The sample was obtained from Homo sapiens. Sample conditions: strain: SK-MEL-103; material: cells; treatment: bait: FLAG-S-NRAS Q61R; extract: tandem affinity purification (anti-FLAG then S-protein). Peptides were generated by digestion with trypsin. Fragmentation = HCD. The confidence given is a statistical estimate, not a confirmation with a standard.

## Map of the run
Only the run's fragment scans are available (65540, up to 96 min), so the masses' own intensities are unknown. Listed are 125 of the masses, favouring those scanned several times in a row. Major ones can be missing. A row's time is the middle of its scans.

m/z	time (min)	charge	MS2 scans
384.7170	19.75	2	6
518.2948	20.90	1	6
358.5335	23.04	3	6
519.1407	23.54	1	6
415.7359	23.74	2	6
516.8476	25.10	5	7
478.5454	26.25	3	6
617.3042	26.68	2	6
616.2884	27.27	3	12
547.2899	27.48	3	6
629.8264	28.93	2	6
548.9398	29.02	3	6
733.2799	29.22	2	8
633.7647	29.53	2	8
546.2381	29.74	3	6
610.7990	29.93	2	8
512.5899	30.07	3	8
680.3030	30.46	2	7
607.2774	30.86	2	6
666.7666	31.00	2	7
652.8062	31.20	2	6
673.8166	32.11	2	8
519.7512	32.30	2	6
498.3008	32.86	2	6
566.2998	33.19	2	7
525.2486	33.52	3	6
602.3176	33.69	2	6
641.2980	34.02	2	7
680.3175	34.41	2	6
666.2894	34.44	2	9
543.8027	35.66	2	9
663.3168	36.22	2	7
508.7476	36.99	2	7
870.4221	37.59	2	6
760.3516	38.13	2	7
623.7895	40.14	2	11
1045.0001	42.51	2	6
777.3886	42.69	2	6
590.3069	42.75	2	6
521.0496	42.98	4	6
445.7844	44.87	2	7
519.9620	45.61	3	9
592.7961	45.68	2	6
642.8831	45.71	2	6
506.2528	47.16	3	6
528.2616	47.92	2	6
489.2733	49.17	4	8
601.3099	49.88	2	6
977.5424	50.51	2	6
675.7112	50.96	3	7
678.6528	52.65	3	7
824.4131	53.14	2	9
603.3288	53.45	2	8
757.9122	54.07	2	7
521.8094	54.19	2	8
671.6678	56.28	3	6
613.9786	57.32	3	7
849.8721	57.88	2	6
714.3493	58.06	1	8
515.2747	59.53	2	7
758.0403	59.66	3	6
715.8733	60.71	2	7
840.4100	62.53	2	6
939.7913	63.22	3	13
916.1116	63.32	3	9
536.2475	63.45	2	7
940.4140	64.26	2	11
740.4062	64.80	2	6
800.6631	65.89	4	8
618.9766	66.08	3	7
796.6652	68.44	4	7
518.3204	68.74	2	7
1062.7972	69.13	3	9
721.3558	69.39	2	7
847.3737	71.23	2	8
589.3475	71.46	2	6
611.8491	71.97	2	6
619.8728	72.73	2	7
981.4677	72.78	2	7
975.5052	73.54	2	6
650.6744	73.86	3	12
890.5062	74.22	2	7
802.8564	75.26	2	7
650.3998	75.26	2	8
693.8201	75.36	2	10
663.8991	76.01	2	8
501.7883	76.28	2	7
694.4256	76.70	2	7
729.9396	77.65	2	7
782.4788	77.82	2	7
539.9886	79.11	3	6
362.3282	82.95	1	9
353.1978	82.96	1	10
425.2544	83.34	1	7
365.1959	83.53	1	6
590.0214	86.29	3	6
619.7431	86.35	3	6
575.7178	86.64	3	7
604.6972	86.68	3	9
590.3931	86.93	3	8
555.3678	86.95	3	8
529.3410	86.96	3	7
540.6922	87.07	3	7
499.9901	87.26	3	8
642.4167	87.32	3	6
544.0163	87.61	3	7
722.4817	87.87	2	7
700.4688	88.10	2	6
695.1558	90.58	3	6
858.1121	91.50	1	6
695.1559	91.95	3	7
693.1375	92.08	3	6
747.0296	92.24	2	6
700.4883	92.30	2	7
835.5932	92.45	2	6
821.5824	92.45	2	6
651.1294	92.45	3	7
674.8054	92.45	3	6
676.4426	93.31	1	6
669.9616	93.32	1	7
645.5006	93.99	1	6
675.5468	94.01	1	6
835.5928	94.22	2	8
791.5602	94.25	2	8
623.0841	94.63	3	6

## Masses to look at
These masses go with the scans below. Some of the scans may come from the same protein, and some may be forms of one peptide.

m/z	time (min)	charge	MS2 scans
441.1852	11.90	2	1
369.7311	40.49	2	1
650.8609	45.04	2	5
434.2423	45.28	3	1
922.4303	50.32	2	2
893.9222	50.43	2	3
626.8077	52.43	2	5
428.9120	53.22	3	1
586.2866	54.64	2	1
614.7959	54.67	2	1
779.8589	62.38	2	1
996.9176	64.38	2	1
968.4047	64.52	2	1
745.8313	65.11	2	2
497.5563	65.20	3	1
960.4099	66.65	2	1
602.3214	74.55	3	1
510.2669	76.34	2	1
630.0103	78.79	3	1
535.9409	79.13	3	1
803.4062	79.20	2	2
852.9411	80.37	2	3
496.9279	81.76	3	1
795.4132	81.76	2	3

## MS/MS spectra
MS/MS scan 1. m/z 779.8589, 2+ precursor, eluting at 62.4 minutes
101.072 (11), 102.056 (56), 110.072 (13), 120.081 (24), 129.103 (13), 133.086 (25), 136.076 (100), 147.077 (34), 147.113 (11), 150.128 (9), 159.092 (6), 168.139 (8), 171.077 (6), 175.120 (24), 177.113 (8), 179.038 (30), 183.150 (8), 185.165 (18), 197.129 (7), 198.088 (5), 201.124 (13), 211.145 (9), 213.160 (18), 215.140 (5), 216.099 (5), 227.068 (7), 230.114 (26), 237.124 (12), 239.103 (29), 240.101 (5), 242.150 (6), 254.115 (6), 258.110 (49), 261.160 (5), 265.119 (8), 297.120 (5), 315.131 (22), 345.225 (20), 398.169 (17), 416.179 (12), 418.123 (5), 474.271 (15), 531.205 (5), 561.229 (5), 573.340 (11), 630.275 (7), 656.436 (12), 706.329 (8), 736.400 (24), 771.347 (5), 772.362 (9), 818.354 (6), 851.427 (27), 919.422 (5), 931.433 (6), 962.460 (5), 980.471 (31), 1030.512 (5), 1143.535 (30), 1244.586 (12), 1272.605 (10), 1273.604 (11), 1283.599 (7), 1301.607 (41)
Shortlist: no confident match

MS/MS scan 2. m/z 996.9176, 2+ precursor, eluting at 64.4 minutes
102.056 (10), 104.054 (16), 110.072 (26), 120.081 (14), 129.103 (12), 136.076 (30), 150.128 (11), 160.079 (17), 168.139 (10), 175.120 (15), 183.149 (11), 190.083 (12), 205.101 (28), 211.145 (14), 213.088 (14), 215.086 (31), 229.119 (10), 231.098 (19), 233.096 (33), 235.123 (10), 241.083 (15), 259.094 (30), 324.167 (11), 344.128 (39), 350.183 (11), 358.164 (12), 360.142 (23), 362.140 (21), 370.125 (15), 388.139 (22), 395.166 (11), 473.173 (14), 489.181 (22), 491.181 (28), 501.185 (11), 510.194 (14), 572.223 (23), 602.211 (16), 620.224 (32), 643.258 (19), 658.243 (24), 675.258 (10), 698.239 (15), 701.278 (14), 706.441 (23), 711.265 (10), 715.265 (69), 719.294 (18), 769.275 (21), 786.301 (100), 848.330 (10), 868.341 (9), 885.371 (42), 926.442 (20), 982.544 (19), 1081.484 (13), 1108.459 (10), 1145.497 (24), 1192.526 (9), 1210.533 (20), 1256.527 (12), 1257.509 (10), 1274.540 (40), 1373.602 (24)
Shortlist:
1) MTEEEVEM(+15.99)LVAGHEDSNG | very high
From: Myosin light polypeptide 6 (MYL6, P60660)
Marked peaks: 786.301 is y8+ | 715.265 is y7+ | 885.371 is y9+ | 1274.540 is y12+ | 344.128 is b3-H2O+ | 233.096 is b2+ | 620.224 is b5+ | 215.086 is b2-H2O+ | 259.094 is int(EE) | 491.181 is b4+ | 205.101 is a2+ | 110.072 is imm(H) | 658.243 is y6+ | 1145.497 is y11+ | 1373.602 is y13+ | 360.142 is int(TEE) | 489.181 is int(TEEE) | 362.140 is b3+ | 769.275 is y8-NH3+ | 1210.533 is y12-CH4SO+ | 231.098 is int(TE) | 719.294 is b6+ | 104.054 is imm(M) | 602.211 is b5-H2O+ | 241.083 is int(EE-H2O) | 698.239 is y7-NH3+ | 473.173 is b4-H2O+ | 701.278 is b6-H2O+ | 213.088 is int(TE-H2O) | 358.164 is int(EEV) | 190.083 is y2+ | 1256.527 is y12-H2O+ | 395.166 is int(AGHE) | 1108.459 is b9+ | 848.330 is b7+ | 229.119 is int(EV) | 102.056 is imm(E) | 1257.509 is y12-NH3+ | 868.341 is y9-NH3+

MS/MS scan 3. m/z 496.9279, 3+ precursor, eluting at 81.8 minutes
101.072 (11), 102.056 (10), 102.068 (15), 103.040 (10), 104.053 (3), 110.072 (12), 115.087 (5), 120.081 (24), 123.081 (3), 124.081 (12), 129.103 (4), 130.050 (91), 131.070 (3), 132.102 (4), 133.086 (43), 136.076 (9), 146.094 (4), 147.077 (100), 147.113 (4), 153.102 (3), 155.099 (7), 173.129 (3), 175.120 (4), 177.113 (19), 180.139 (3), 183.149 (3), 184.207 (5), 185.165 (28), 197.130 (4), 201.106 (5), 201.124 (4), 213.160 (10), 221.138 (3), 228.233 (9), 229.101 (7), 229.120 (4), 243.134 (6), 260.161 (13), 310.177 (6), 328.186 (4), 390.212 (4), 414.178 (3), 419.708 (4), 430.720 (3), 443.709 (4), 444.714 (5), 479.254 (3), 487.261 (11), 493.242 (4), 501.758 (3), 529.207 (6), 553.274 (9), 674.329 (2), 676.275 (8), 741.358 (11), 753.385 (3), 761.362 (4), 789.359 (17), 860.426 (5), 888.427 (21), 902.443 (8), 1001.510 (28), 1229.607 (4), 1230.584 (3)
Shortlist:
1) VLDFEHFLPMLQ | very high
From: Myosin light polypeptide 6 (MYL6, P60660)
Marked peaks: 147.077 is y1+ | 130.050 is y1-NH3+ | 1001.510 is b8+ | 185.165 is a2+ | 120.081 is imm(F) | 888.427 is b7+ | 260.161 is y2+ | 110.072 is imm(H) | 101.072 is imm(Q) | 741.358 is b6+ | 213.160 is b2+ | 102.056 is imm(E) | 229.101 is int(PM) | 310.177 is b3-H2O+ | 243.134 is y2-NH3+ | 529.207 is int(DFEH) | 201.106 is int(PM-CO) | 444.714 is b7++ | 1229.607 is b10+ | 328.186 is b3+ | 229.120 is int(LD) | 201.124 is int(LD-CO) | 104.053 is imm(M) | 414.178 is int(FEH)

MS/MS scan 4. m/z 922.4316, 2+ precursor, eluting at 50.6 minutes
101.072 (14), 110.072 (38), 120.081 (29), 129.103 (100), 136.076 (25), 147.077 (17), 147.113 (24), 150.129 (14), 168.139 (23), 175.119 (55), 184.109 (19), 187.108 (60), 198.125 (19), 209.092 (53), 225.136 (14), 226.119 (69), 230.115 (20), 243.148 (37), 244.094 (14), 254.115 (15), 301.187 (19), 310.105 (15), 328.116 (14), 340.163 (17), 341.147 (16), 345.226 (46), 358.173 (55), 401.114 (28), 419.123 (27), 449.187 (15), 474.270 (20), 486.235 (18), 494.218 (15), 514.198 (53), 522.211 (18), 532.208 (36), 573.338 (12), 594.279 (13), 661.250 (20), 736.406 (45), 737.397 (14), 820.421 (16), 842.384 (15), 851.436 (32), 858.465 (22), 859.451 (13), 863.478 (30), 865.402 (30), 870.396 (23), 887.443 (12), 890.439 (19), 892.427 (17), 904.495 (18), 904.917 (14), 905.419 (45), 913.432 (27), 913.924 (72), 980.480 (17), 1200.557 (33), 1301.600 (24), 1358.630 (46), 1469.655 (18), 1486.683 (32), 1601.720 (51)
Shortlist:
1) NKDQGTYE(+57.02)DYVEGLR | low
From: Myosin light polypeptide 6 (MYL6, P60660), if the peptide is right
Marked peaks: 913.924 is p-NH3++ | 226.119 is b2-NH3+ | 358.173 is b3+ | 175.119 is y1+ | 1601.720 is y13+ | 345.226 is y3+ | 1358.630 is y11+ | 736.406 is y6+ | 243.148 is b2+ | 1200.557 is y9+ | 1486.683 is y12+ | 851.436 is y7+ | 865.402 is y14++ | 913.432 is p-H2O++ | 136.076 is imm(Y) | 1301.600 is y10+ | 474.270 is y4+ | 1469.655 is y12-NH3+ | 486.235 is b4+ | 340.163 is b3-H2O+ | 341.147 is b3-NH3+ | 244.094 is int(DQ) | 101.072 is imm(Q) | 225.136 is b2-H2O+ | 573.338 is y5+

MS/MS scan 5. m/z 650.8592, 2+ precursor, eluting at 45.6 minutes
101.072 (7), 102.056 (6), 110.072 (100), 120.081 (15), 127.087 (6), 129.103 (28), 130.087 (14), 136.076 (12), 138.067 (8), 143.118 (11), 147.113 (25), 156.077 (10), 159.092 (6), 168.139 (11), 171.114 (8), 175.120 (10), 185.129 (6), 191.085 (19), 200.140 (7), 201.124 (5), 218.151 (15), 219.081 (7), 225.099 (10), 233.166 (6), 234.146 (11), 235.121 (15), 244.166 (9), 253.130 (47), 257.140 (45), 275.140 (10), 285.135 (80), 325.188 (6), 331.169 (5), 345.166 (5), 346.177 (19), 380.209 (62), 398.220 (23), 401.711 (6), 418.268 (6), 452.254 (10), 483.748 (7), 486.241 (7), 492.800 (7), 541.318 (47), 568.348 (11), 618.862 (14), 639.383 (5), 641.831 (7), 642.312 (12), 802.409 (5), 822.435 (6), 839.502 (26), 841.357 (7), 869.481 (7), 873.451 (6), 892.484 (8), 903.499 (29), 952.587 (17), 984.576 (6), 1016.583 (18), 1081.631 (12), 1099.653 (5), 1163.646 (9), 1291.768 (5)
Shortlist:
1) HFLPM(+15.99)LQTVAK | very high
From: Myosin light polypeptide 6 (MYL6, P60660)
Marked peaks: 110.072 is imm(H) | 285.135 is b2+ | 380.209 is b3-H2O+ | 257.140 is a2+ | 903.499 is y8+ | 129.103 is y1-H2O+ | 839.502 is y8-CH4SO+ | 147.113 is y1+ | 398.220 is b3+ | 1016.583 is y9+ | 952.587 is y9-CH4SO+ | 218.151 is y2+ | 120.081 is imm(F) | 130.087 is y1-NH3+ | 618.862 is p-CH4SO++ | 642.312 is b5+ | 143.118 is int(VA-CO) | 452.254 is y8++ | 1163.646 is y10+ | 171.114 is int(VA) | 483.748 is b8-H2O++ | 101.072 is imm(Q) | 486.241 is int(PM(+15.99)LQ) | 200.140 is y2-H2O+ | 418.268 is y4+ | 201.124 is y2-NH3+ | 1099.653 is y10-CH4SO+

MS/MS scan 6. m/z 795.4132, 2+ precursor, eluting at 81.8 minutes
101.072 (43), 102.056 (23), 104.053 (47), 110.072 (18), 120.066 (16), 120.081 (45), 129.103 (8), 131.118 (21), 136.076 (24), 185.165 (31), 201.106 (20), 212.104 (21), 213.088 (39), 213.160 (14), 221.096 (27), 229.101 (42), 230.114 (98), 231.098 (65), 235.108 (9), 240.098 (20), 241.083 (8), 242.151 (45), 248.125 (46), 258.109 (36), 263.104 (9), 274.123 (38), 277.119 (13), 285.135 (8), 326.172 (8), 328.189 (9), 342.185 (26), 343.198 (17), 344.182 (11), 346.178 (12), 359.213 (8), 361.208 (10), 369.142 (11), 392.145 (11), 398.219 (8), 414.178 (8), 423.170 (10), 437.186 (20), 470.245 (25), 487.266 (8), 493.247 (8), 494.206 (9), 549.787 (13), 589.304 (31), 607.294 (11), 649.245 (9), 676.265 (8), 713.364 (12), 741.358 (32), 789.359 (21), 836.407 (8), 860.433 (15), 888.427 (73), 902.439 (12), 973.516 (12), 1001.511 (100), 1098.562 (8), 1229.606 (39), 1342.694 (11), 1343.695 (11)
Compared with scan 3, this peptide measures about 101.05 Da heavier. The peaks in common include scan 3's b2+, b3+, b6+, b7+, b8+ and b10+. Moved by the same mass: scan 3's y1+ to 248.125 (y2+ here), y2+ to 361.208 (y3+ here).
Shortlist:
1) VLDFEHFLPMLQT | very high
From: Myosin light polypeptide 6 (MYL6, P60660)
Marked peaks: 1001.511 is b8+ | 230.114 is y2-H2O+ | 888.427 is b7+ | 231.098 is y2-NH3+ | 104.053 is imm(M) | 248.125 is y2+ | 242.151 is int(LQ) | 120.081 is imm(F) | 101.072 is imm(Q) | 229.101 is int(PM) | 1229.606 is b10+ | 741.358 is b6+ | 185.165 is a2+ | 589.304 is y5+ | 342.185 is int(LPM) | 470.245 is int(PMLQ) | 102.056 is y1-H2O+ | 201.106 is int(PM-CO) | 110.072 is imm(H) | 343.198 is y3-H2O+ | 120.066 is y1+ | 860.433 is a7+ | 213.160 is b2+ | 549.787 is b9++ | 277.119 is int(FE) | 713.364 is a6+ | 973.516 is a8+ | 344.182 is y3-NH3+ | 1343.695 is b11+ M+1 | 392.145 is int(DFE) | 1342.694 is b11+ | 361.208 is y3+ | 263.104 is int(DF) | 235.108 is int(DF-CO) | 328.189 is b3+ | 398.219 is int(HFL) | 285.135 is int(HF) | 414.178 is int(FEH) | 1098.562 is b9+

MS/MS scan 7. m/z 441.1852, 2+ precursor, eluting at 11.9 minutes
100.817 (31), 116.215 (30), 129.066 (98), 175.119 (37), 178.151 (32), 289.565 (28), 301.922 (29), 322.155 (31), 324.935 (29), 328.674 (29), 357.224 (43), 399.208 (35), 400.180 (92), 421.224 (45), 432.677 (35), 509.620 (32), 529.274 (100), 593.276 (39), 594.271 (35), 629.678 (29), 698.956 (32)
Shortlist:
1) QC(+57.02)GDVM(+15.99)R | very high
From: Myosin light polypeptide 6 (MYL6, P60660) (or a close relative)
Marked peaks: 529.274 is y5-CH4SO+ | 421.224 is y3+ | 357.224 is y3-CH4SO+ | 593.276 is y5+ | 175.119 is y1+ | 432.677 is p-NH3++ | 322.155 is y2+

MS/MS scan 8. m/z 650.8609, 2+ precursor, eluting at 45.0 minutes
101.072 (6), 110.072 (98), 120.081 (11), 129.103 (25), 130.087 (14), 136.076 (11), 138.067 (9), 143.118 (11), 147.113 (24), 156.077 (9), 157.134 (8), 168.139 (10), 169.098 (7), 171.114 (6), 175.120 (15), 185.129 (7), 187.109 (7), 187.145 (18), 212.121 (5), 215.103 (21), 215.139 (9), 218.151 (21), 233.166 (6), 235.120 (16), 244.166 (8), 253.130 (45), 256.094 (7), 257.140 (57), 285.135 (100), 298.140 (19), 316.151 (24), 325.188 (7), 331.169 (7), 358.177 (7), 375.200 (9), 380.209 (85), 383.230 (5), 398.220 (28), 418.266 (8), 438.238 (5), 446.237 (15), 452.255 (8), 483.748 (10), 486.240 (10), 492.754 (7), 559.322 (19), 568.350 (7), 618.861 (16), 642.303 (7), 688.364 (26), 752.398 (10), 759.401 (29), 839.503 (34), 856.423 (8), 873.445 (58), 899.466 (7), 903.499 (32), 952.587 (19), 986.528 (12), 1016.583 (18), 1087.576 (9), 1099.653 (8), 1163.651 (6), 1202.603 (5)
The same precursor as scan 5. Recurring here: scan 5's b5+, y1+, y2+, y4+, y8+, y8++, y9+ and y10+.
Shortlist:
1) HFLPM(+15.99)LQTVAK | very high
From: Myosin light polypeptide 6 (MYL6, P60660)
Marked peaks: 285.135 is b2+ | 110.072 is imm(H) | 380.209 is b3-H2O+ | 257.140 is a2+ | 839.503 is y8-CH4SO+ | 903.499 is y8+ | 398.220 is b3+ | 129.103 is y1-H2O+ | 147.113 is y1+ | 218.151 is y2+ | 952.587 is y9-CH4SO+ | 1016.583 is y9+ | 618.861 is p-CH4SO++ | 130.087 is y1-NH3+ | 143.118 is int(VA-CO) | 120.081 is imm(F) | 483.748 is b8-H2O++ | 486.240 is int(PM(+15.99)LQ) | 452.255 is y8++ | 1099.653 is y10-CH4SO+ | 418.266 is y4+ | 492.754 is b8++ | 642.303 is b5+ | 101.072 is imm(Q) | 1163.651 is y10+ | 171.114 is int(VA)

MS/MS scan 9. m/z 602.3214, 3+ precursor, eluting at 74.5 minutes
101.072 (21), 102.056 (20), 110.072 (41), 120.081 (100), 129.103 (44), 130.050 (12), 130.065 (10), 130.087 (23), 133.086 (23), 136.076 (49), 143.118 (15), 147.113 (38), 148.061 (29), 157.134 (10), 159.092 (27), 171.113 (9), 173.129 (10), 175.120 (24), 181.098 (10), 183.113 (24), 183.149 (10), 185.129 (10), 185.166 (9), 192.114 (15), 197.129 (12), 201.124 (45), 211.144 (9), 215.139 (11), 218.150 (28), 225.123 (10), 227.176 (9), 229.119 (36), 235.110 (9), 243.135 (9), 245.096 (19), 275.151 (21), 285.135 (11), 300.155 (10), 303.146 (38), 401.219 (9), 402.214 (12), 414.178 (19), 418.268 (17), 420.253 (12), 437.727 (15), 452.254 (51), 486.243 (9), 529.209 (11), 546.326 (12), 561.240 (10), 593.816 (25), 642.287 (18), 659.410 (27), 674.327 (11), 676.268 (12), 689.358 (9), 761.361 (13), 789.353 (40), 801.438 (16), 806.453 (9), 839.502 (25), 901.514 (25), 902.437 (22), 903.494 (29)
Relative to scan 8, this peptide measures about 504.24 Da heavier. Recurring here: that scan's y1+, y2+, y4+, y8+ and y8++. Shifted by that mass: that scan's b2+ to 789.353 (b6+ here), b3+ to 902.437 (b7+ here).
Shortlist:
1) LDFEHFLPM(+15.99)LQTVAK | very high
From: Myosin light polypeptide 6 (MYL6, P60660)
Marked peaks: 120.081 is imm(F) | 452.254 is y8++ | 201.124 is a2+ | 129.103 is y1-H2O+ | 110.072 is imm(H) | 789.353 is b6+ | 147.113 is y1+ | 229.119 is b2+ | 903.494 is y8+ | 218.150 is y2+ | 659.410 is y6+ | 839.502 is y8-CH4SO+ | 130.087 is y1-NH3+ | 902.437 is b7+ | 101.072 is imm(Q) | 102.056 is imm(E) | 245.096 is int(PM(+15.99)) | 414.178 is int(FEH) | 642.287 is b5+ | 418.268 is y4+ | 143.118 is int(VA-CO) | 761.361 is a6+ | 420.253 is y8-CH4SO++ | 546.326 is y5+ | 285.135 is int(HF) | 529.209 is int(DFEH) | 183.149 is int(LP-CO) | 171.113 is int(VA) | 486.243 is int(PM(+15.99)LQ) | 806.453 is y7+ | 211.144 is int(LP)

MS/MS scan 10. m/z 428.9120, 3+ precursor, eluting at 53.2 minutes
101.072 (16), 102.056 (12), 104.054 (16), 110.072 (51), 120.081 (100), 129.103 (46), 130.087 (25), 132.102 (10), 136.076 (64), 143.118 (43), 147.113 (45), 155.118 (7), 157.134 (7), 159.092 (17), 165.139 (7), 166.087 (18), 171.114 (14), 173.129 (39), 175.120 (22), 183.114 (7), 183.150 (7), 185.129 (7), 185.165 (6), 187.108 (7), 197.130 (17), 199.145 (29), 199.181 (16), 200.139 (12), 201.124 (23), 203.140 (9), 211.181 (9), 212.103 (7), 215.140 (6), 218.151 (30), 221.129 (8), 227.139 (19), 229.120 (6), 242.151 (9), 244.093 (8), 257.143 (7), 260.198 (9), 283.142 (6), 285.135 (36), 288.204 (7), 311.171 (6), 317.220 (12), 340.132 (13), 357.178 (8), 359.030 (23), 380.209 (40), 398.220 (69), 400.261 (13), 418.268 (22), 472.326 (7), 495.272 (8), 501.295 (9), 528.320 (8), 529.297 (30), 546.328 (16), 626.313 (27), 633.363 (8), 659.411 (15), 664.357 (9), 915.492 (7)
Against scan 5, the neutral mass is about 15.99 Da lighter. Recurring here: that scan's b2+, b3+, y1+, y2+ and y4+. Shifted by that mass: scan 5's b5+ to 626.313.
Shortlist:
1) HFLPMLQTVAK | very high
From: Myosin light polypeptide 6 (MYL6, P60660)
Marked peaks: 120.081 is imm(F) | 398.220 is b3+ | 110.072 is imm(H) | 129.103 is y1-H2O+ | 147.113 is y1+ | 143.118 is int(VA-CO) | 380.209 is b3-H2O+ | 285.135 is b2+ | 218.151 is y2+ | 529.297 is y5-NH3+ | 626.313 is b5+ | 130.087 is y1-NH3+ | 201.124 is y2-NH3+ | 418.268 is y4+ | 104.054 is imm(M) | 101.072 is imm(Q) | 546.328 is y5+ | 659.411 is y6+ | 171.114 is int(VA) | 400.261 is y4-H2O+ | 317.220 is y3+ | 200.139 is y2-H2O+ | 242.151 is int(LQ) | 528.320 is y5-H2O+ | 495.272 is b4+ | 257.143 is a2+

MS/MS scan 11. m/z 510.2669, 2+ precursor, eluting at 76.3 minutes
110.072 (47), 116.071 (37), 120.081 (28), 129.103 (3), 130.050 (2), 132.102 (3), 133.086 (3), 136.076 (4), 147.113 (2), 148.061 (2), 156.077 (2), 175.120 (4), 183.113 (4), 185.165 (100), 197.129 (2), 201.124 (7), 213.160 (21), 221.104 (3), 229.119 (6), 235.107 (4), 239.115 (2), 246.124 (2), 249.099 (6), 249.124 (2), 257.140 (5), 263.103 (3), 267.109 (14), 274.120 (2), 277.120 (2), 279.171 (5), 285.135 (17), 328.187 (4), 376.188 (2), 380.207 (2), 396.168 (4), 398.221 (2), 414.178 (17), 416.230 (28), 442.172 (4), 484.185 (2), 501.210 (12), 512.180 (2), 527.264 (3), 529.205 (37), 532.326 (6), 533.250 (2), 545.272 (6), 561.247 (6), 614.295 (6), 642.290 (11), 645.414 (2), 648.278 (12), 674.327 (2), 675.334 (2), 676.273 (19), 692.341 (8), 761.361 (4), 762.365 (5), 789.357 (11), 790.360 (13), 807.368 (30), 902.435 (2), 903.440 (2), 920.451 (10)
Shortlist:
1) VLDFEHFL | very high
From: Myosin light polypeptide 6 (MYL6, P60660)
Marked peaks: 185.165 is a2+ | 110.072 is imm(H) | 529.205 is int(DFEH) | 807.368 is y6+ | 120.081 is imm(F) | 416.230 is y3+ | 213.160 is b2+ | 414.178 is int(FEH) | 285.135 is int(HF) | 267.109 is int(EH) | 789.357 is y6-H2O+ | 920.451 is y7+ | 692.341 is y5+ | 201.124 is int(LD-CO) | 249.099 is int(EH-H2O) | 229.119 is int(LD) | 545.272 is y4+ | 561.247 is int(FEHF) | 257.140 is int(HF-CO) | 279.171 is y2+ | 328.187 is b3+ | 235.107 is int(DF-CO) | 396.168 is int(FEH-H2O) | 263.103 is int(DF) | 527.264 is y4-H2O+ | 132.102 is y1+ | 277.120 is int(FE) | 249.124 is int(FE-CO) | 398.221 is y3-H2O+ | 239.115 is int(EH-CO) | 674.327 is y5-H2O+ | 376.188 is int(LDF) | 902.435 is y7-H2O+

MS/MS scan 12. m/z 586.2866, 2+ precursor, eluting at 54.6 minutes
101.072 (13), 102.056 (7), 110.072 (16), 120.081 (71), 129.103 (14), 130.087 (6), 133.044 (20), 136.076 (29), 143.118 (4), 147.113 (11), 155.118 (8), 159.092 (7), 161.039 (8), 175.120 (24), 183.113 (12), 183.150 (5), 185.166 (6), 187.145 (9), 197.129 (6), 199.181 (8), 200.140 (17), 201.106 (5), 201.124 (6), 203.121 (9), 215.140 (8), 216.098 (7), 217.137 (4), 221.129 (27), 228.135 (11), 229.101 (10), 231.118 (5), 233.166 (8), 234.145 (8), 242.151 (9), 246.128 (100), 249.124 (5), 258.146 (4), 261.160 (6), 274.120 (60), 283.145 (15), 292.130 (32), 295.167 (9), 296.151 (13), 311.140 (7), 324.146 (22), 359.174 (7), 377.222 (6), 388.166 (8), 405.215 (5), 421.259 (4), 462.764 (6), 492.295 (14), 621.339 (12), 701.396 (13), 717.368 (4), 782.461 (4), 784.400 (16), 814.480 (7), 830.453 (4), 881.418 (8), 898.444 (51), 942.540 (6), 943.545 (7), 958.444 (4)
Shortlist:
1) C(+57.02)INYEAFVR | very high
From: Myosin light polypeptide 6 (MYL6, P60660)
Marked peaks: 246.128 is a2+ | 120.081 is imm(F) | 274.120 is b2+ | 898.444 is y7+ | 136.076 is imm(Y) | 175.120 is y1+ | 133.044 is a1+ | 200.140 is int(IN-CO) | 784.400 is y6+ | 492.295 is y4+ | 621.339 is y5+ | 228.135 is int(IN) | 881.418 is y7-NH3+ | 388.166 is b3+ | 102.056 is imm(E) | 421.259 is y3+

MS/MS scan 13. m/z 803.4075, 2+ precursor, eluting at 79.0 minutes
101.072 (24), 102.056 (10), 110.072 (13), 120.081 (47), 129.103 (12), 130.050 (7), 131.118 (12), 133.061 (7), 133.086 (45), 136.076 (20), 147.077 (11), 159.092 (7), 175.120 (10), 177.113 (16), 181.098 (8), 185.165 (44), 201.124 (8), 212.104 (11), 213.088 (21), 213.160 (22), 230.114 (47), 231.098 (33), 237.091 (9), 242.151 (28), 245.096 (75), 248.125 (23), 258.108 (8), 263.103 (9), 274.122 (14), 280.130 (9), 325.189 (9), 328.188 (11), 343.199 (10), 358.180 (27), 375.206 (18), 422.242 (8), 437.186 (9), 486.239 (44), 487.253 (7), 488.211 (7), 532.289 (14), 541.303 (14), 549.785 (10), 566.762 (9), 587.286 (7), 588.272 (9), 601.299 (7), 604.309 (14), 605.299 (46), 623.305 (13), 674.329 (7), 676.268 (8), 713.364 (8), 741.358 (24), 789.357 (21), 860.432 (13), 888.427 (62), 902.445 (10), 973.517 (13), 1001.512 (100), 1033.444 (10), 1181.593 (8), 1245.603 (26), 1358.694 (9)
Against scan 6, this peptide measures about 15.99 Da heavier. Recurring here: scan 6's b2+, b3+, b6+, b7+, b8+, b9++ and y2+. Moved by the same mass: scan 6's b10+ to 1245.603, b11+ to 1358.694, y5+ to 605.299.
Shortlist:
1) VLDFEHFLPM(+15.99)LQT | very high
From: Myosin light polypeptide 6 (MYL6, P60660)
Marked peaks: 1001.512 is b8+ | 245.096 is int(PM(+15.99)) | 888.427 is b7+ | 120.081 is imm(F) | 230.114 is y2-H2O+ | 605.299 is y5+ | 185.165 is a2+ | 486.239 is int(PM(+15.99)LQ) | 231.098 is y2-NH3+ | 242.151 is int(LQ) | 358.180 is int(LPM(+15.99)) | 1245.603 is b10+ | 741.358 is b6+ | 101.072 is imm(Q) | 248.125 is y2+ | 213.160 is b2+ | 541.303 is y5-CH4SO+ | 623.305 is b10++ | 860.432 is a7+ | 110.072 is imm(H) | 973.517 is a8+ | 328.188 is b3+ | 549.785 is b9++ | 343.199 is y3-H2O+ | 102.056 is y1-H2O+ | 1358.694 is b11+ | 588.272 is y5-NH3+ | 263.103 is int(DF) | 713.364 is a6+ | 587.286 is y5-H2O+

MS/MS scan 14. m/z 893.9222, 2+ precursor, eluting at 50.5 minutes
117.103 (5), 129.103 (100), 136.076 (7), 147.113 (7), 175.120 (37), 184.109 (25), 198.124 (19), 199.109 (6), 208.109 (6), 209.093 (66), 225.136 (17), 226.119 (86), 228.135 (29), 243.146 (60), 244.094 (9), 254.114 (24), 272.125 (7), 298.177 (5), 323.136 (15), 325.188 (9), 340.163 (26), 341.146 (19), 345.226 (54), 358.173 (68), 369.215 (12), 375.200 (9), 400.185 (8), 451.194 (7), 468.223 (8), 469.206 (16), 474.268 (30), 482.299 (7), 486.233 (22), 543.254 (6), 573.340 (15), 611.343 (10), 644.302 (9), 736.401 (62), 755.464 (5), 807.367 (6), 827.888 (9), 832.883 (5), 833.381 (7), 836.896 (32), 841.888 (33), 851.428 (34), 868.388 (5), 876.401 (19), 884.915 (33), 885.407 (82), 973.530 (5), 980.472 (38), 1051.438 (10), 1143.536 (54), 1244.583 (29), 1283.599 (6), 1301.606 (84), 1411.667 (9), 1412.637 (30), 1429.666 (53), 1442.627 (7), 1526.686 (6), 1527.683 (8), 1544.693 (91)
Shortlist:
1) NKDQGTYEDYVEGLR | very high
From: Myosin light polypeptide 6 (MYL6, P60660)
Marked peaks: 1544.693 is y13+ | 226.119 is b2-NH3+ | 1301.606 is y11+ | 885.407 is p-NH3++ | 358.173 is b3+ | 736.401 is y6+ | 243.146 is b2+ | 345.226 is y3+ | 1143.536 is y9+ | 1429.666 is y12+ | 980.472 is y8+ | 175.120 is y1+ | 851.428 is y7+ | 884.915 is p-H2O++ | 836.896 is y14++ | 474.268 is y4+ | 1412.637 is y12-NH3+ | 1244.583 is y10+ | 340.163 is b3-H2O+ | 486.233 is b4+ | 341.146 is b3-NH3+ | 225.136 is b2-H2O+ | 469.206 is b4-NH3+ | 573.340 is y5+ | 1051.438 is b9+ | 244.094 is int(DQ) | 644.302 is b6+ | 827.888 is y14-H2O++ | 1527.683 is y13-H2O+ M+1 | 468.223 is b4-H2O+ | 136.076 is imm(Y) | 807.367 is b7+ | 543.254 is b5+ | 1526.686 is y13-H2O+ | 1283.599 is y11-H2O+

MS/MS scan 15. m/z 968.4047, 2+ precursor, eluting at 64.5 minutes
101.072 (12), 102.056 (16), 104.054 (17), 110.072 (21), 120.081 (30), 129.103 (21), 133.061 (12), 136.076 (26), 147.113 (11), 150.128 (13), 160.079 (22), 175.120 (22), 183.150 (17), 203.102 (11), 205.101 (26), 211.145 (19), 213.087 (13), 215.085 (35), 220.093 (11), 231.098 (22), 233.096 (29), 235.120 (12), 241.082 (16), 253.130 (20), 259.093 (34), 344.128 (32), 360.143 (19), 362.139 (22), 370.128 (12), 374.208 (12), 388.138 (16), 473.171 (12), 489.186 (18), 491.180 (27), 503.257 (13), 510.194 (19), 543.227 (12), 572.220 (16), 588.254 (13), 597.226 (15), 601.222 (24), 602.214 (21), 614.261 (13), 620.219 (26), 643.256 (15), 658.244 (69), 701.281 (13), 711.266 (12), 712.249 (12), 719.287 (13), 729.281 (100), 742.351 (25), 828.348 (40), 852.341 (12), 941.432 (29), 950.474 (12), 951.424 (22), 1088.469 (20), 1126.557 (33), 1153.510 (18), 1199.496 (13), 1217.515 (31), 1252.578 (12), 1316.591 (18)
Against scan 2, this peptide measures about 57.03 Da lighter. Shared peaks include that scan's b2+, b3+, b4+, b5+ and b6+. Moved by the same mass: that scan's y2+ to 133.061 (y1+ here), y6+ to 601.222 (y5+ here), y7+ to 658.244 (y6+ here), y8+ to 729.281 (y7+ here), y9+ to 828.348 (y8+ here).
Shortlist:
1) MTEEEVEM(+15.99)LVAGHEDSN | very high
From: Myosin light polypeptide 6 (MYL6, P60660)
Marked peaks: 729.281 is y7+ | 658.244 is y6+ | 828.348 is y8+ | 215.085 is b2-H2O+ | 259.093 is int(EE) | 344.128 is b3-H2O+ | 1217.515 is y11+ | 941.432 is y9+ | 233.096 is b2+ | 491.180 is b4+ | 620.219 is b5+ | 205.101 is a2+ | 601.222 is y5+ | 231.098 is int(TE) | 362.139 is b3+ | 110.072 is imm(H) | 602.214 is b5-H2O+ | 1088.469 is y10+ | 360.143 is int(TEE) | 1153.510 is y11-CH4SO+ | 1316.591 is y12+ | 489.186 is int(TEEE) | 104.054 is imm(M) | 388.138 is int(EEE) | 102.056 is imm(E) | 241.082 is int(EE-H2O) | 719.287 is b6+ | 1199.496 is y11-H2O+ | 213.087 is int(TE-H2O) | 701.281 is b6-H2O+ | 712.249 is y7-NH3+ | 711.266 is y7-H2O+ | 133.061 is y1+ | 370.128 is int(EEE-H2O) | 473.171 is b4-H2O+ | 1252.578 is y12-CH4SO+ | 203.102 is int(TE-CO) | 220.093 is y2+

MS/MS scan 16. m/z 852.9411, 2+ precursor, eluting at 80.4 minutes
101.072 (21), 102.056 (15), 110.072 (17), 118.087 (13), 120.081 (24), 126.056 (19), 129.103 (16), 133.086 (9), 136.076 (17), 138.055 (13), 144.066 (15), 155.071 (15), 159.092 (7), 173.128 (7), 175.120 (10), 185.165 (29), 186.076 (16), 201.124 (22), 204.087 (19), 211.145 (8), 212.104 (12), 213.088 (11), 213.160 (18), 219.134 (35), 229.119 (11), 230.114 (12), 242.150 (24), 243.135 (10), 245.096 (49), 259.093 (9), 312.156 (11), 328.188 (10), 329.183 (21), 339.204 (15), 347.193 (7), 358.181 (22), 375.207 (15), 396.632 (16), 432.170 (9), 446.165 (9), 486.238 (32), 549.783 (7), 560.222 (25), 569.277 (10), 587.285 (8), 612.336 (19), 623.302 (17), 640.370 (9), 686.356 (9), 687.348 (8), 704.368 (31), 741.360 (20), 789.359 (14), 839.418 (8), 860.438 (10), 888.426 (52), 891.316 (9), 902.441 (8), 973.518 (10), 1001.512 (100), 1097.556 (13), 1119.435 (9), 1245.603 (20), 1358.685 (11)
Compared with scan 13, the neutral mass is about 99.07 Da heavier. The peaks in common include that scan's b3+, b6+, b7+, b8+, b9++, b10+, b10++ and b11+. Moved by the same mass: scan 13's y2+ to 347.193 (y3+ here), y5+ to 704.368 (y6+ here).
Shortlist:
1) VLDFEHFLPM(+15.99)LQTV | very high
From: Myosin light polypeptide 6 (MYL6, P60660)
Marked peaks: 1001.512 is b8+ | 888.426 is b7+ | 245.096 is int(PM(+15.99)) | 219.134 is y2+ | 486.238 is int(PM(+15.99)LQ) | 704.368 is y6+ | 185.165 is a2+ | 120.081 is imm(F) | 242.150 is int(LQ) | 201.124 is y2-H2O+ | 358.181 is int(LPM(+15.99)) | 101.072 is imm(Q) | 329.183 is y3-H2O+ | 1245.603 is b10+ | 741.360 is b6+ | 213.160 is b2+ | 623.302 is b10++ | 110.072 is imm(H) | 102.056 is imm(E) | 118.087 is y1+ | 230.114 is int(QT) | 212.104 is int(QT-H2O) | 1358.685 is b11+ | 229.119 is int(LD) | 328.188 is b3+ | 973.518 is a8+ | 860.438 is a7+ | 640.370 is y6-CH4SO+ | 686.356 is y6-H2O+ | 687.348 is y6-NH3+ | 211.145 is int(LP) | 587.285 is int(PM(+15.99)LQT) | 347.193 is y3+ | 549.783 is b9++

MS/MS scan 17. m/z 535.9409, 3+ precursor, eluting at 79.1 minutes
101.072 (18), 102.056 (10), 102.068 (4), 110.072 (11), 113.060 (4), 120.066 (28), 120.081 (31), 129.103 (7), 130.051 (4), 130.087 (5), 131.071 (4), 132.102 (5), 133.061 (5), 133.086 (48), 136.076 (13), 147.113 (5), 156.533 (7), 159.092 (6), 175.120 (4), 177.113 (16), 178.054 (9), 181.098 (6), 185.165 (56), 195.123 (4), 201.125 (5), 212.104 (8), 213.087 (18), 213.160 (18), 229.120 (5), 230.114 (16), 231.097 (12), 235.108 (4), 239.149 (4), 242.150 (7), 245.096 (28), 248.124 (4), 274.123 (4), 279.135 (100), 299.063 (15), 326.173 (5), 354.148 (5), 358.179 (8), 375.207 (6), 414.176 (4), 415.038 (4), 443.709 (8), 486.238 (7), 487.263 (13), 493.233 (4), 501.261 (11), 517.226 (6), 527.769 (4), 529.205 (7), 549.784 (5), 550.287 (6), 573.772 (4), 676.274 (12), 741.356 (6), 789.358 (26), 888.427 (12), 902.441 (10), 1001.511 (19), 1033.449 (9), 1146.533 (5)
Same neutral mass as scan 13, at another charge and at about the same time. The peaks in common include that scan's b2+, b6+, b7+, b8+, b9++ and y2+.
Shortlist:
1) VLDFEHFLPM(+15.99)LQT | very high
From: Myosin light polypeptide 6 (MYL6, P60660)
Marked peaks: 185.165 is a2+ | 120.081 is imm(F) | 120.066 is y1+ | 1001.511 is b8+ | 101.072 is imm(Q) | 213.160 is b2+ | 230.114 is y2-H2O+ | 888.427 is b7+ | 231.097 is y2-NH3+ | 110.072 is imm(H) | 501.261 is b8++ | 102.056 is y1-H2O+ | 358.179 is int(LPM(+15.99)) | 486.238 is int(PM(+15.99)LQ) | 529.205 is int(DFEH) | 741.356 is b6+ | 550.287 is b9++ M+1 | 549.784 is b9++ | 248.124 is y2+ | 414.176 is int(FEH)

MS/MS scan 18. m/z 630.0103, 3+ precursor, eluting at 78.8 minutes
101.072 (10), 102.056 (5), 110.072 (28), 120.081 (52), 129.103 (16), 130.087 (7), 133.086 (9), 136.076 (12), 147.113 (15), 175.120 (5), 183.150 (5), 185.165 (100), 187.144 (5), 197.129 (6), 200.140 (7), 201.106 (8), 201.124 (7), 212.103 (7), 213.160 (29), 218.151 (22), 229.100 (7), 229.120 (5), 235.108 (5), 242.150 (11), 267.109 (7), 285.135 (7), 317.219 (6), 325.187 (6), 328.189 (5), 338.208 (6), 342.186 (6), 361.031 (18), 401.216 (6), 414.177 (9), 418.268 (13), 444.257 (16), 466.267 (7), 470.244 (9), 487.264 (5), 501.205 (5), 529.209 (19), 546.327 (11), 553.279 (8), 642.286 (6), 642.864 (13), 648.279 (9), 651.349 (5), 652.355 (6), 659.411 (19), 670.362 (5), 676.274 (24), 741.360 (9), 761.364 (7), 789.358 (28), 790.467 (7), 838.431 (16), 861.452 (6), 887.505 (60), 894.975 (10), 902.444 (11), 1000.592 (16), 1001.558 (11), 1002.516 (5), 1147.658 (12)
Compared with scan 6, the neutral mass is about 298.20 Da heavier. Recurring here: scan 6's b2+, b3+ and b6+. Shifted by that mass: scan 6's y1+ to 418.268 (y4+ here), y2+ to 546.327 (y5+ here), y3+ to 659.411 (y6+ here), y5+ to 887.505 (y8+ here).
Shortlist:
1) VLDFEHFLPMLQTVAK | very high
From: Myosin light polypeptide 6 (MYL6, P60660)
Marked peaks: 185.165 is a2+ | 887.505 is y8+ | 120.081 is imm(F) | 213.160 is b2+ | 110.072 is imm(H) | 218.151 is y2+ | 529.209 is int(DFEH) | 659.411 is y6+ | 129.103 is y1-H2O+ | 1000.592 is y9+ | 838.431 is y14++ | 444.257 is y8++ | 147.113 is y1+ | 642.864 is y11++ | 418.268 is y4+ | 1147.658 is y10+ | 546.327 is y5+ | 242.150 is int(LQ) | 894.975 is y15++ | 101.072 is imm(Q) | 741.360 is b6+ | 470.244 is int(PMLQ) | 414.177 is int(FEH) | 201.106 is int(PM-CO) | 130.087 is y1-NH3+ | 267.109 is int(EH) | 229.100 is int(PM) | 201.124 is y2-NH3+ | 200.140 is y2-H2O+ | 285.135 is int(HF) | 317.219 is y3+ | 342.186 is int(LPM) | 328.189 is b3+ | 102.056 is imm(E) | 229.120 is int(LD) | 670.362 is int(PMLQTV)

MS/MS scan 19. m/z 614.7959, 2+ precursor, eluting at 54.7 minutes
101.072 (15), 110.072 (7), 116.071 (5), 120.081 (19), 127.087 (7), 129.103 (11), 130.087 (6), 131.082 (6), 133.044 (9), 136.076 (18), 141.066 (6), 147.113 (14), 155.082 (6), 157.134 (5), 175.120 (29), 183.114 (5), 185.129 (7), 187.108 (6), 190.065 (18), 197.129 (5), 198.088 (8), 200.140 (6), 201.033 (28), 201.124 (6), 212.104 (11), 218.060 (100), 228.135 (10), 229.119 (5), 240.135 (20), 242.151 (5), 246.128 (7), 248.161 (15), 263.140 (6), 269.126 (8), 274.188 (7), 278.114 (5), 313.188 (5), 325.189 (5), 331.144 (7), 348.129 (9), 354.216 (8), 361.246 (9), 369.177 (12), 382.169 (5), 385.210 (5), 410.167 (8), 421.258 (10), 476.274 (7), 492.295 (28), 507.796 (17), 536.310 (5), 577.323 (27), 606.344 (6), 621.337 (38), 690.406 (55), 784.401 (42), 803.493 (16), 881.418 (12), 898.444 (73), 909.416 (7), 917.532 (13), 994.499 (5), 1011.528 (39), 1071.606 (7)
Against scan 12, this peptide measures about 57.02 Da heavier. Shared peaks include that scan's y1+, y3+, y4+, y5+, y6+ and y7+. Moved by the same mass: that scan's b2+ to 331.144 (b3+ here).
Shortlist:
1) GC(+57.02)INYEAFVR | very high
From: Myosin light polypeptide 6 (MYL6, P60660)
Marked peaks: 218.060 is b2+ | 898.444 is y7+ | 784.401 is y6+ | 1011.528 is y8+ | 621.337 is y5+ | 175.120 is y1+ | 492.295 is y4+ | 120.081 is imm(F) | 190.065 is a2+ | 136.076 is imm(Y) | 881.418 is y7-NH3+ | 228.135 is int(IN) | 421.258 is y3+ | 133.044 is imm(C(cam)) | 331.144 is b3+ | 274.188 is y2+ | 200.140 is int(IN-CO) | 994.499 is y8-NH3+ | 278.114 is int(NY)

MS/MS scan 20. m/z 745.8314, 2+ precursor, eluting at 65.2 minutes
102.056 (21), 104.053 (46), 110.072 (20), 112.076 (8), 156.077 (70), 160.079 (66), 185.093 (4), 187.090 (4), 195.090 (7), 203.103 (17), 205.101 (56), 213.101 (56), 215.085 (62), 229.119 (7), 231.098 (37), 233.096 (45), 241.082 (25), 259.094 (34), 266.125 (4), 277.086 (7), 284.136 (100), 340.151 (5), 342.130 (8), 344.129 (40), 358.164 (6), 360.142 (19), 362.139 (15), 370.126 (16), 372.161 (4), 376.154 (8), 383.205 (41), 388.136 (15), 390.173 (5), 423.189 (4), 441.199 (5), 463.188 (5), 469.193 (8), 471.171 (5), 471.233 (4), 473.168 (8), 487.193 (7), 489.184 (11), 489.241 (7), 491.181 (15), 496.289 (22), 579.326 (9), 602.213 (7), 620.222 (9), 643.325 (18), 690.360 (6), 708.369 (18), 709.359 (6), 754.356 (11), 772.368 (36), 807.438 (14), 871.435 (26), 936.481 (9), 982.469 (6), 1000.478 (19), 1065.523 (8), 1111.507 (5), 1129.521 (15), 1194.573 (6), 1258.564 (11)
Compared with scan 15, this peptide measures about 445.15 Da lighter. Recurring here: that scan's b2+, b3+, b4+ and b5+. Shifted by that mass: scan 15's y5+ to 156.077 (y1+ here), y6+ to 213.101 (y2+ here), y7+ to 284.136 (y3+ here), y8+ to 383.205 (y4+ here), y9+ to 496.289 (y5+ here).
Shortlist:
1) MTEEEVEM(+15.99)LVAGH | very high
From: Myosin light polypeptide 6 (MYL6, P60660)
Marked peaks: 284.136 is y3+ | 156.077 is y1+ | 215.085 is b2-H2O+ | 205.101 is a2+ | 213.101 is y2+ | 104.053 is imm(M) | 233.096 is b2+ | 383.205 is y4+ | 344.129 is b3-H2O+ | 231.098 is int(TE) | 772.368 is y7+ | 259.094 is int(EE) | 871.435 is y8+ | 241.082 is int(EE-H2O) | 496.289 is y5+ | 102.056 is imm(E) | 110.072 is imm(H) | 360.142 is int(TEE) | 1000.478 is y9+ | 643.325 is y6+ | 708.369 is y7-CH4SO+ | 203.103 is int(TE-CO) | 370.126 is int(EEE-H2O) | 388.136 is int(EEE) | 362.139 is b3+ | 491.181 is b4+ | 1129.521 is y10+ | 807.438 is y8-CH4SO+ | 489.184 is int(TEEE) | 754.356 is y7-H2O+ | 1258.564 is y11+ | 620.222 is b5+ | 579.326 is y6-CH4SO+ | 936.481 is y9-CH4SO+ | 473.168 is b4-H2O+ | 376.154 is int(VEM(+15.99)) | 1065.523 is y10-CH4SO+ | 342.130 is int(TEE-H2O) | 489.241 is int(VEM(+15.99)L) | 277.086 is int(EM(+15.99)) | 229.119 is int(EV) | 602.213 is b5-H2O+ | 195.090 is y2-H2O+ | 1194.573 is y11-CH4SO+ | 358.164 is int(EEV) | 982.469 is y9-H2O+ | 340.151 is int(EEV-H2O) | 1111.507 is y10-H2O+ | 463.188 is a4+ | 266.125 is y3-H2O+

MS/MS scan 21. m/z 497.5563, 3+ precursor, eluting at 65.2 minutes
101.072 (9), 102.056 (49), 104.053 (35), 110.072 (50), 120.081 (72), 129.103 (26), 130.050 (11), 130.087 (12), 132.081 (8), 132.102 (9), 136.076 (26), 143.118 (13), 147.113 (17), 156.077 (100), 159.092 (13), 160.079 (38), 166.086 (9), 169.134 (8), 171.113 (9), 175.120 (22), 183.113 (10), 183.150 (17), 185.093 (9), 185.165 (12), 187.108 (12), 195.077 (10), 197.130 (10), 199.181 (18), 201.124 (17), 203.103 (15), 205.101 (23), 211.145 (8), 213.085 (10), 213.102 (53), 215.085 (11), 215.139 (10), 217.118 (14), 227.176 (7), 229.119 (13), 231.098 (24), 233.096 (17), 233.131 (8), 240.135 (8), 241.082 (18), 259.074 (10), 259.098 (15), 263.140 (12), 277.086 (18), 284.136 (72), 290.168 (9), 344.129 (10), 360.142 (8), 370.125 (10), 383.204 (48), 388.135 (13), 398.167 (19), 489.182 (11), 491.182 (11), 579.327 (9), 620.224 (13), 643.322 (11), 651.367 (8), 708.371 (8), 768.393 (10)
The same neutral mass as scan 20, at another charge and at about the same time. Recurring here: that scan's b2+, b4+, b5+, y1+, y2+, y3+, y4+ and y6+.
Shortlist:
1) MTEEEVEM(+15.99)LVAGH | very high
From: Myosin light polypeptide 6 (MYL6, P60660)
Marked peaks: 156.077 is y1+ | 284.136 is y3+ | 213.102 is y2+ | 110.072 is imm(H) | 102.056 is imm(E) | 383.204 is y4+ | 104.053 is imm(M) | 205.101 is a2+ | 233.096 is b2+ | 620.224 is b5+ | 388.135 is int(EEE) | 643.322 is y6+ | 215.085 is b2-H2O+ | 491.182 is b4+ | 489.182 is int(TEEE) | 370.125 is int(EEE-H2O) | 344.129 is b3-H2O+ | 579.327 is y6-CH4SO+ | 360.142 is int(TEE) | 708.371 is y7-CH4SO+

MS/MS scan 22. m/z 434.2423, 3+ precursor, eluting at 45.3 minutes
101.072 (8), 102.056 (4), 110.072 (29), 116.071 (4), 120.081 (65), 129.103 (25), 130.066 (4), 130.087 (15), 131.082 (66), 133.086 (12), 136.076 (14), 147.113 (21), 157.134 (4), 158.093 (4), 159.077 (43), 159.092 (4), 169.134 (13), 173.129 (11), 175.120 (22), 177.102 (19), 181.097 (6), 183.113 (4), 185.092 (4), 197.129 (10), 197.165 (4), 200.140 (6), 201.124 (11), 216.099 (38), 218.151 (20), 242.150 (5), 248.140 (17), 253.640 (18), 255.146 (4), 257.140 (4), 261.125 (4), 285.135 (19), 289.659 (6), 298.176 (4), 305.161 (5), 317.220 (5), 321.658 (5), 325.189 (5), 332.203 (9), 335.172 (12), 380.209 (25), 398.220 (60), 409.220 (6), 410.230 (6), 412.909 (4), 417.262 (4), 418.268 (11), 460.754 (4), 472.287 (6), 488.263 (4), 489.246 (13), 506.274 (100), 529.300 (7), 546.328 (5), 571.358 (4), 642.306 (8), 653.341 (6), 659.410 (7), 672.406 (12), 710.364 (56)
The same neutral mass as scan 5, in a different charge state and at about the same time. Recurring here: scan 5's b2+, b3+, b5+, y1+, y2+ and y4+.
Shortlist:
1) HFLPM(+15.99)LQTVAK | very high
From: Myosin light polypeptide 6 (MYL6, P60660)
Marked peaks: 120.081 is imm(F) | 398.220 is b3+ | 110.072 is imm(H) | 380.209 is b3-H2O+ | 129.103 is y1-H2O+ | 147.113 is y1+ | 218.151 is y2+ | 285.135 is b2+ | 248.140 is b4++ | 130.087 is y1-NH3+ | 418.268 is y4+ | 201.124 is y2-NH3+ | 642.306 is b5+ | 101.072 is imm(Q) | 659.410 is y6+ | 529.300 is y5-NH3+ | 200.140 is y2-H2O+ | 317.220 is y3+ | 546.328 is y5+ | 321.658 is b5++ | 412.909 is p-CH4SO+++ | 257.140 is a2+

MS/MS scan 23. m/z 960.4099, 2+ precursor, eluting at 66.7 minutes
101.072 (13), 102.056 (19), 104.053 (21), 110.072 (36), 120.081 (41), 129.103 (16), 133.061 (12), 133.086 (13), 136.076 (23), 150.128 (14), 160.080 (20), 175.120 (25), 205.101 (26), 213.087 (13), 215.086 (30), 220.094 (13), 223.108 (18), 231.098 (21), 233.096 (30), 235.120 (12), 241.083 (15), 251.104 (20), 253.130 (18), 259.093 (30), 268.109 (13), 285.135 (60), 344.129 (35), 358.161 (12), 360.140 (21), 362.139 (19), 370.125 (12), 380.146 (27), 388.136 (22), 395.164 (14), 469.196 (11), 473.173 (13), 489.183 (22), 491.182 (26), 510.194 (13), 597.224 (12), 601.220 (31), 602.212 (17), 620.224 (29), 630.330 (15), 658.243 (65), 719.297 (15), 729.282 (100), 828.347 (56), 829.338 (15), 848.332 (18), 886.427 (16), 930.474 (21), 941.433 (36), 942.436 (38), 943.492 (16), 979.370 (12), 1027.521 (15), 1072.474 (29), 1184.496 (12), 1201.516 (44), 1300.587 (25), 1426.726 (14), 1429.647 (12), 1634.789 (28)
Compared with scan 15, this peptide measures about 15.99 Da lighter. Recurring here: scan 15's b6+, y1+, y2+, y5+, y6+, y7+, y8+ and y9+. Shifted by that mass: that scan's y10+ to 1072.474, y11+ to 1201.516, y12+ to 1300.587.
Shortlist:
1) MTEEEVEMLVAGHEDSN | very high
From: Myosin light polypeptide 6 (MYL6, P60660)
Marked peaks: 729.282 is y7+ | 658.243 is y6+ | 828.347 is y8+ | 1201.516 is y11+ | 942.436 is y9+ M+1 | 110.072 is imm(H) | 941.433 is y9+ | 344.129 is b3-H2O+ | 601.220 is y5+ | 233.096 is b2+ | 215.086 is b2-H2O+ | 259.093 is int(EE) | 620.224 is b5+ | 1072.474 is y10+ | 491.182 is b4+ | 205.101 is a2+ | 1300.587 is y12+ | 388.136 is int(EEE) | 489.183 is int(TEEE) | 104.053 is imm(M) | 360.140 is int(TEE) | 231.098 is int(TE) | 362.139 is b3+ | 102.056 is imm(E) | 848.332 is b7+ | 602.212 is b5-H2O+ | 241.083 is int(EE-H2O) | 719.297 is b6+ | 213.087 is int(TE-H2O) | 220.094 is y2+ | 473.173 is b4-H2O+ | 370.125 is int(EEE-H2O) | 358.161 is int(EEV) | 133.061 is y1+ | 1184.496 is y11-NH3+ | 979.370 is b8+

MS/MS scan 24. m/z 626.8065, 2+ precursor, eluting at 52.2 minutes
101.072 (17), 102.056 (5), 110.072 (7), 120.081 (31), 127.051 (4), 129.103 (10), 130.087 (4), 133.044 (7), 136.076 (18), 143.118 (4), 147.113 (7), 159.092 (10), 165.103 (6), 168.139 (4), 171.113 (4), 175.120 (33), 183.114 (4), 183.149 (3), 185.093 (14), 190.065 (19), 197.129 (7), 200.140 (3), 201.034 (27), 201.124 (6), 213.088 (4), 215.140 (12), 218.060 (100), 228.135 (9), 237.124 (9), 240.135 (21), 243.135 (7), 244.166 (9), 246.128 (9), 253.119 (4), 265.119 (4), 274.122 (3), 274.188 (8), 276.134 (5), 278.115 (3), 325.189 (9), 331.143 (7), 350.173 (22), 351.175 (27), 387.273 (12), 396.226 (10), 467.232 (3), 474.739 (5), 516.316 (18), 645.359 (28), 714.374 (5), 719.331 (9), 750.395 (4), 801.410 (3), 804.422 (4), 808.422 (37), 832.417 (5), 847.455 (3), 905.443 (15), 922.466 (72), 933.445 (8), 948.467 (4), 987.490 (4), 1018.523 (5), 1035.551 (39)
Shortlist:
1) GC(+57.02)INYEELVR | very high
From: a variant or close relative of Myosin light polypeptide 6 (MYL6, P60660)
Marked peaks: 218.060 is b2+ | 922.466 is y7+ | 1035.551 is y8+ | 808.422 is y6+ | 175.120 is y1+ | 645.359 is y5+ | 190.065 is a2+ | 516.316 is y4+ | 136.076 is imm(Y) | 905.443 is y7-NH3+ | 387.273 is y3+ | 215.140 is int(EL-CO) | 228.135 is int(IN) | 246.128 is int(C(+57.02)I-CO) | 274.188 is y2+ | 133.044 is imm(C(cam)) | 331.143 is b3+ | 243.135 is int(EL) | 1018.523 is y8-NH3+ | 102.056 is imm(E) | 278.115 is int(NY) | 274.122 is int(C(+57.02)I) | 200.140 is int(IN-CO)

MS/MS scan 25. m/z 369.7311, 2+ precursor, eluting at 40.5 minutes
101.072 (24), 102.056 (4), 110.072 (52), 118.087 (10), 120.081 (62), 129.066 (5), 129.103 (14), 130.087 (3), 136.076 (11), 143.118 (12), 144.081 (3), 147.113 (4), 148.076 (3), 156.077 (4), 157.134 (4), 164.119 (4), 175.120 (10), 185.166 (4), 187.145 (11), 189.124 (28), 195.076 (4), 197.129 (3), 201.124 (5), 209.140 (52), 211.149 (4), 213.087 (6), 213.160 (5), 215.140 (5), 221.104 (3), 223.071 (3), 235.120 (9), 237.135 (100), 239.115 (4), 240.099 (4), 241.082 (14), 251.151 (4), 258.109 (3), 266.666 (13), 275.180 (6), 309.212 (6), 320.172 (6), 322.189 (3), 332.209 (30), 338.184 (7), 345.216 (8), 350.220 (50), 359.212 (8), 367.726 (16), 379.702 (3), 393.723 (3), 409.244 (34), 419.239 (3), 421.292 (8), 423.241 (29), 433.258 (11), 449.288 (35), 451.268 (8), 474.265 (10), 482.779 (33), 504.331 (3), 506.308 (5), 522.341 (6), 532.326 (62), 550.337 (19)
Shortlist:
1) HVLVTLG | high
From: Myosin light polypeptide 6 (MYL6, P60660)
Marked peaks: 237.135 is b2+ | 532.326 is b5-H2O+ | 209.140 is a2+ | 110.072 is imm(H) | 350.220 is b3+ | 449.288 is b4+ | 189.124 is y2+ | 550.337 is b5+ | 266.666 is b5-H2O++ | 187.145 is int(TL-CO) | 421.292 is a4+ | 522.341 is a5+ | 215.140 is int(TL) | 213.160 is int(VL) | 201.124 is int(VT) | 185.166 is int(VL-CO) | 197.129 is int(TL-H2O)

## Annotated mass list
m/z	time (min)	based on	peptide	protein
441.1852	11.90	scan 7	QC(+57.02)GDVM(+15.99)R	MYL6 (or a close relative)
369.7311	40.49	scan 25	HVLVTLG	MYL6
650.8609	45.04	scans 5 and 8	HFLPM(+15.99)LQTVAK	MYL6
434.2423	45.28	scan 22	HFLPM(+15.99)LQTVAK	MYL6
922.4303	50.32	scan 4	NKDQGTYE(+57.02)DYVEGLR (uncertain)	MYL6, if the peptide is right
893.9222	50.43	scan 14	NKDQGTYEDYVEGLR	MYL6
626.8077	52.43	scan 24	GC(+57.02)INYEELVR	a variant or close relative of MYL6
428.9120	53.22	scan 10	HFLPMLQTVAK	MYL6
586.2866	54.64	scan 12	C(+57.02)INYEAFVR	MYL6
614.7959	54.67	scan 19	GC(+57.02)INYEAFVR	MYL6
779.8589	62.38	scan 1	unassigned	-
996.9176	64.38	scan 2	MTEEEVEM(+15.99)LVAGHEDSNG	MYL6
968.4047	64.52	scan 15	MTEEEVEM(+15.99)LVAGHEDSN	MYL6
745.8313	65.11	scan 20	MTEEEVEM(+15.99)LVAGH	MYL6
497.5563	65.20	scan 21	MTEEEVEM(+15.99)LVAGH	MYL6
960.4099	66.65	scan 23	MTEEEVEMLVAGHEDSN	MYL6
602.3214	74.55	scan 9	LDFEHFLPM(+15.99)LQTVAK	MYL6
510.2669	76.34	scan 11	VLDFEHFL	MYL6
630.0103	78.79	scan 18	VLDFEHFLPMLQTVAK	MYL6
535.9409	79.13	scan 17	VLDFEHFLPM(+15.99)LQT	MYL6
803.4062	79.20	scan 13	VLDFEHFLPM(+15.99)LQT	MYL6
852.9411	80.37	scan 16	VLDFEHFLPM(+15.99)LQTV	MYL6
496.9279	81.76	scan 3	VLDFEHFLPMLQ	MYL6
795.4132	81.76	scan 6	VLDFEHFLPMLQT	MYL6

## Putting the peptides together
- Scans 2, 3, 5, 6, 7, 8, 9, 10, 11, 12, 13, 14, 15, 16, 17, 18, 19, 20, 21, 22, 23, 24 and 25: 16 peptides of Myosin light polypeptide 6 (MYL6, P60660) or of its close relatives. Scan 4 may belong here too.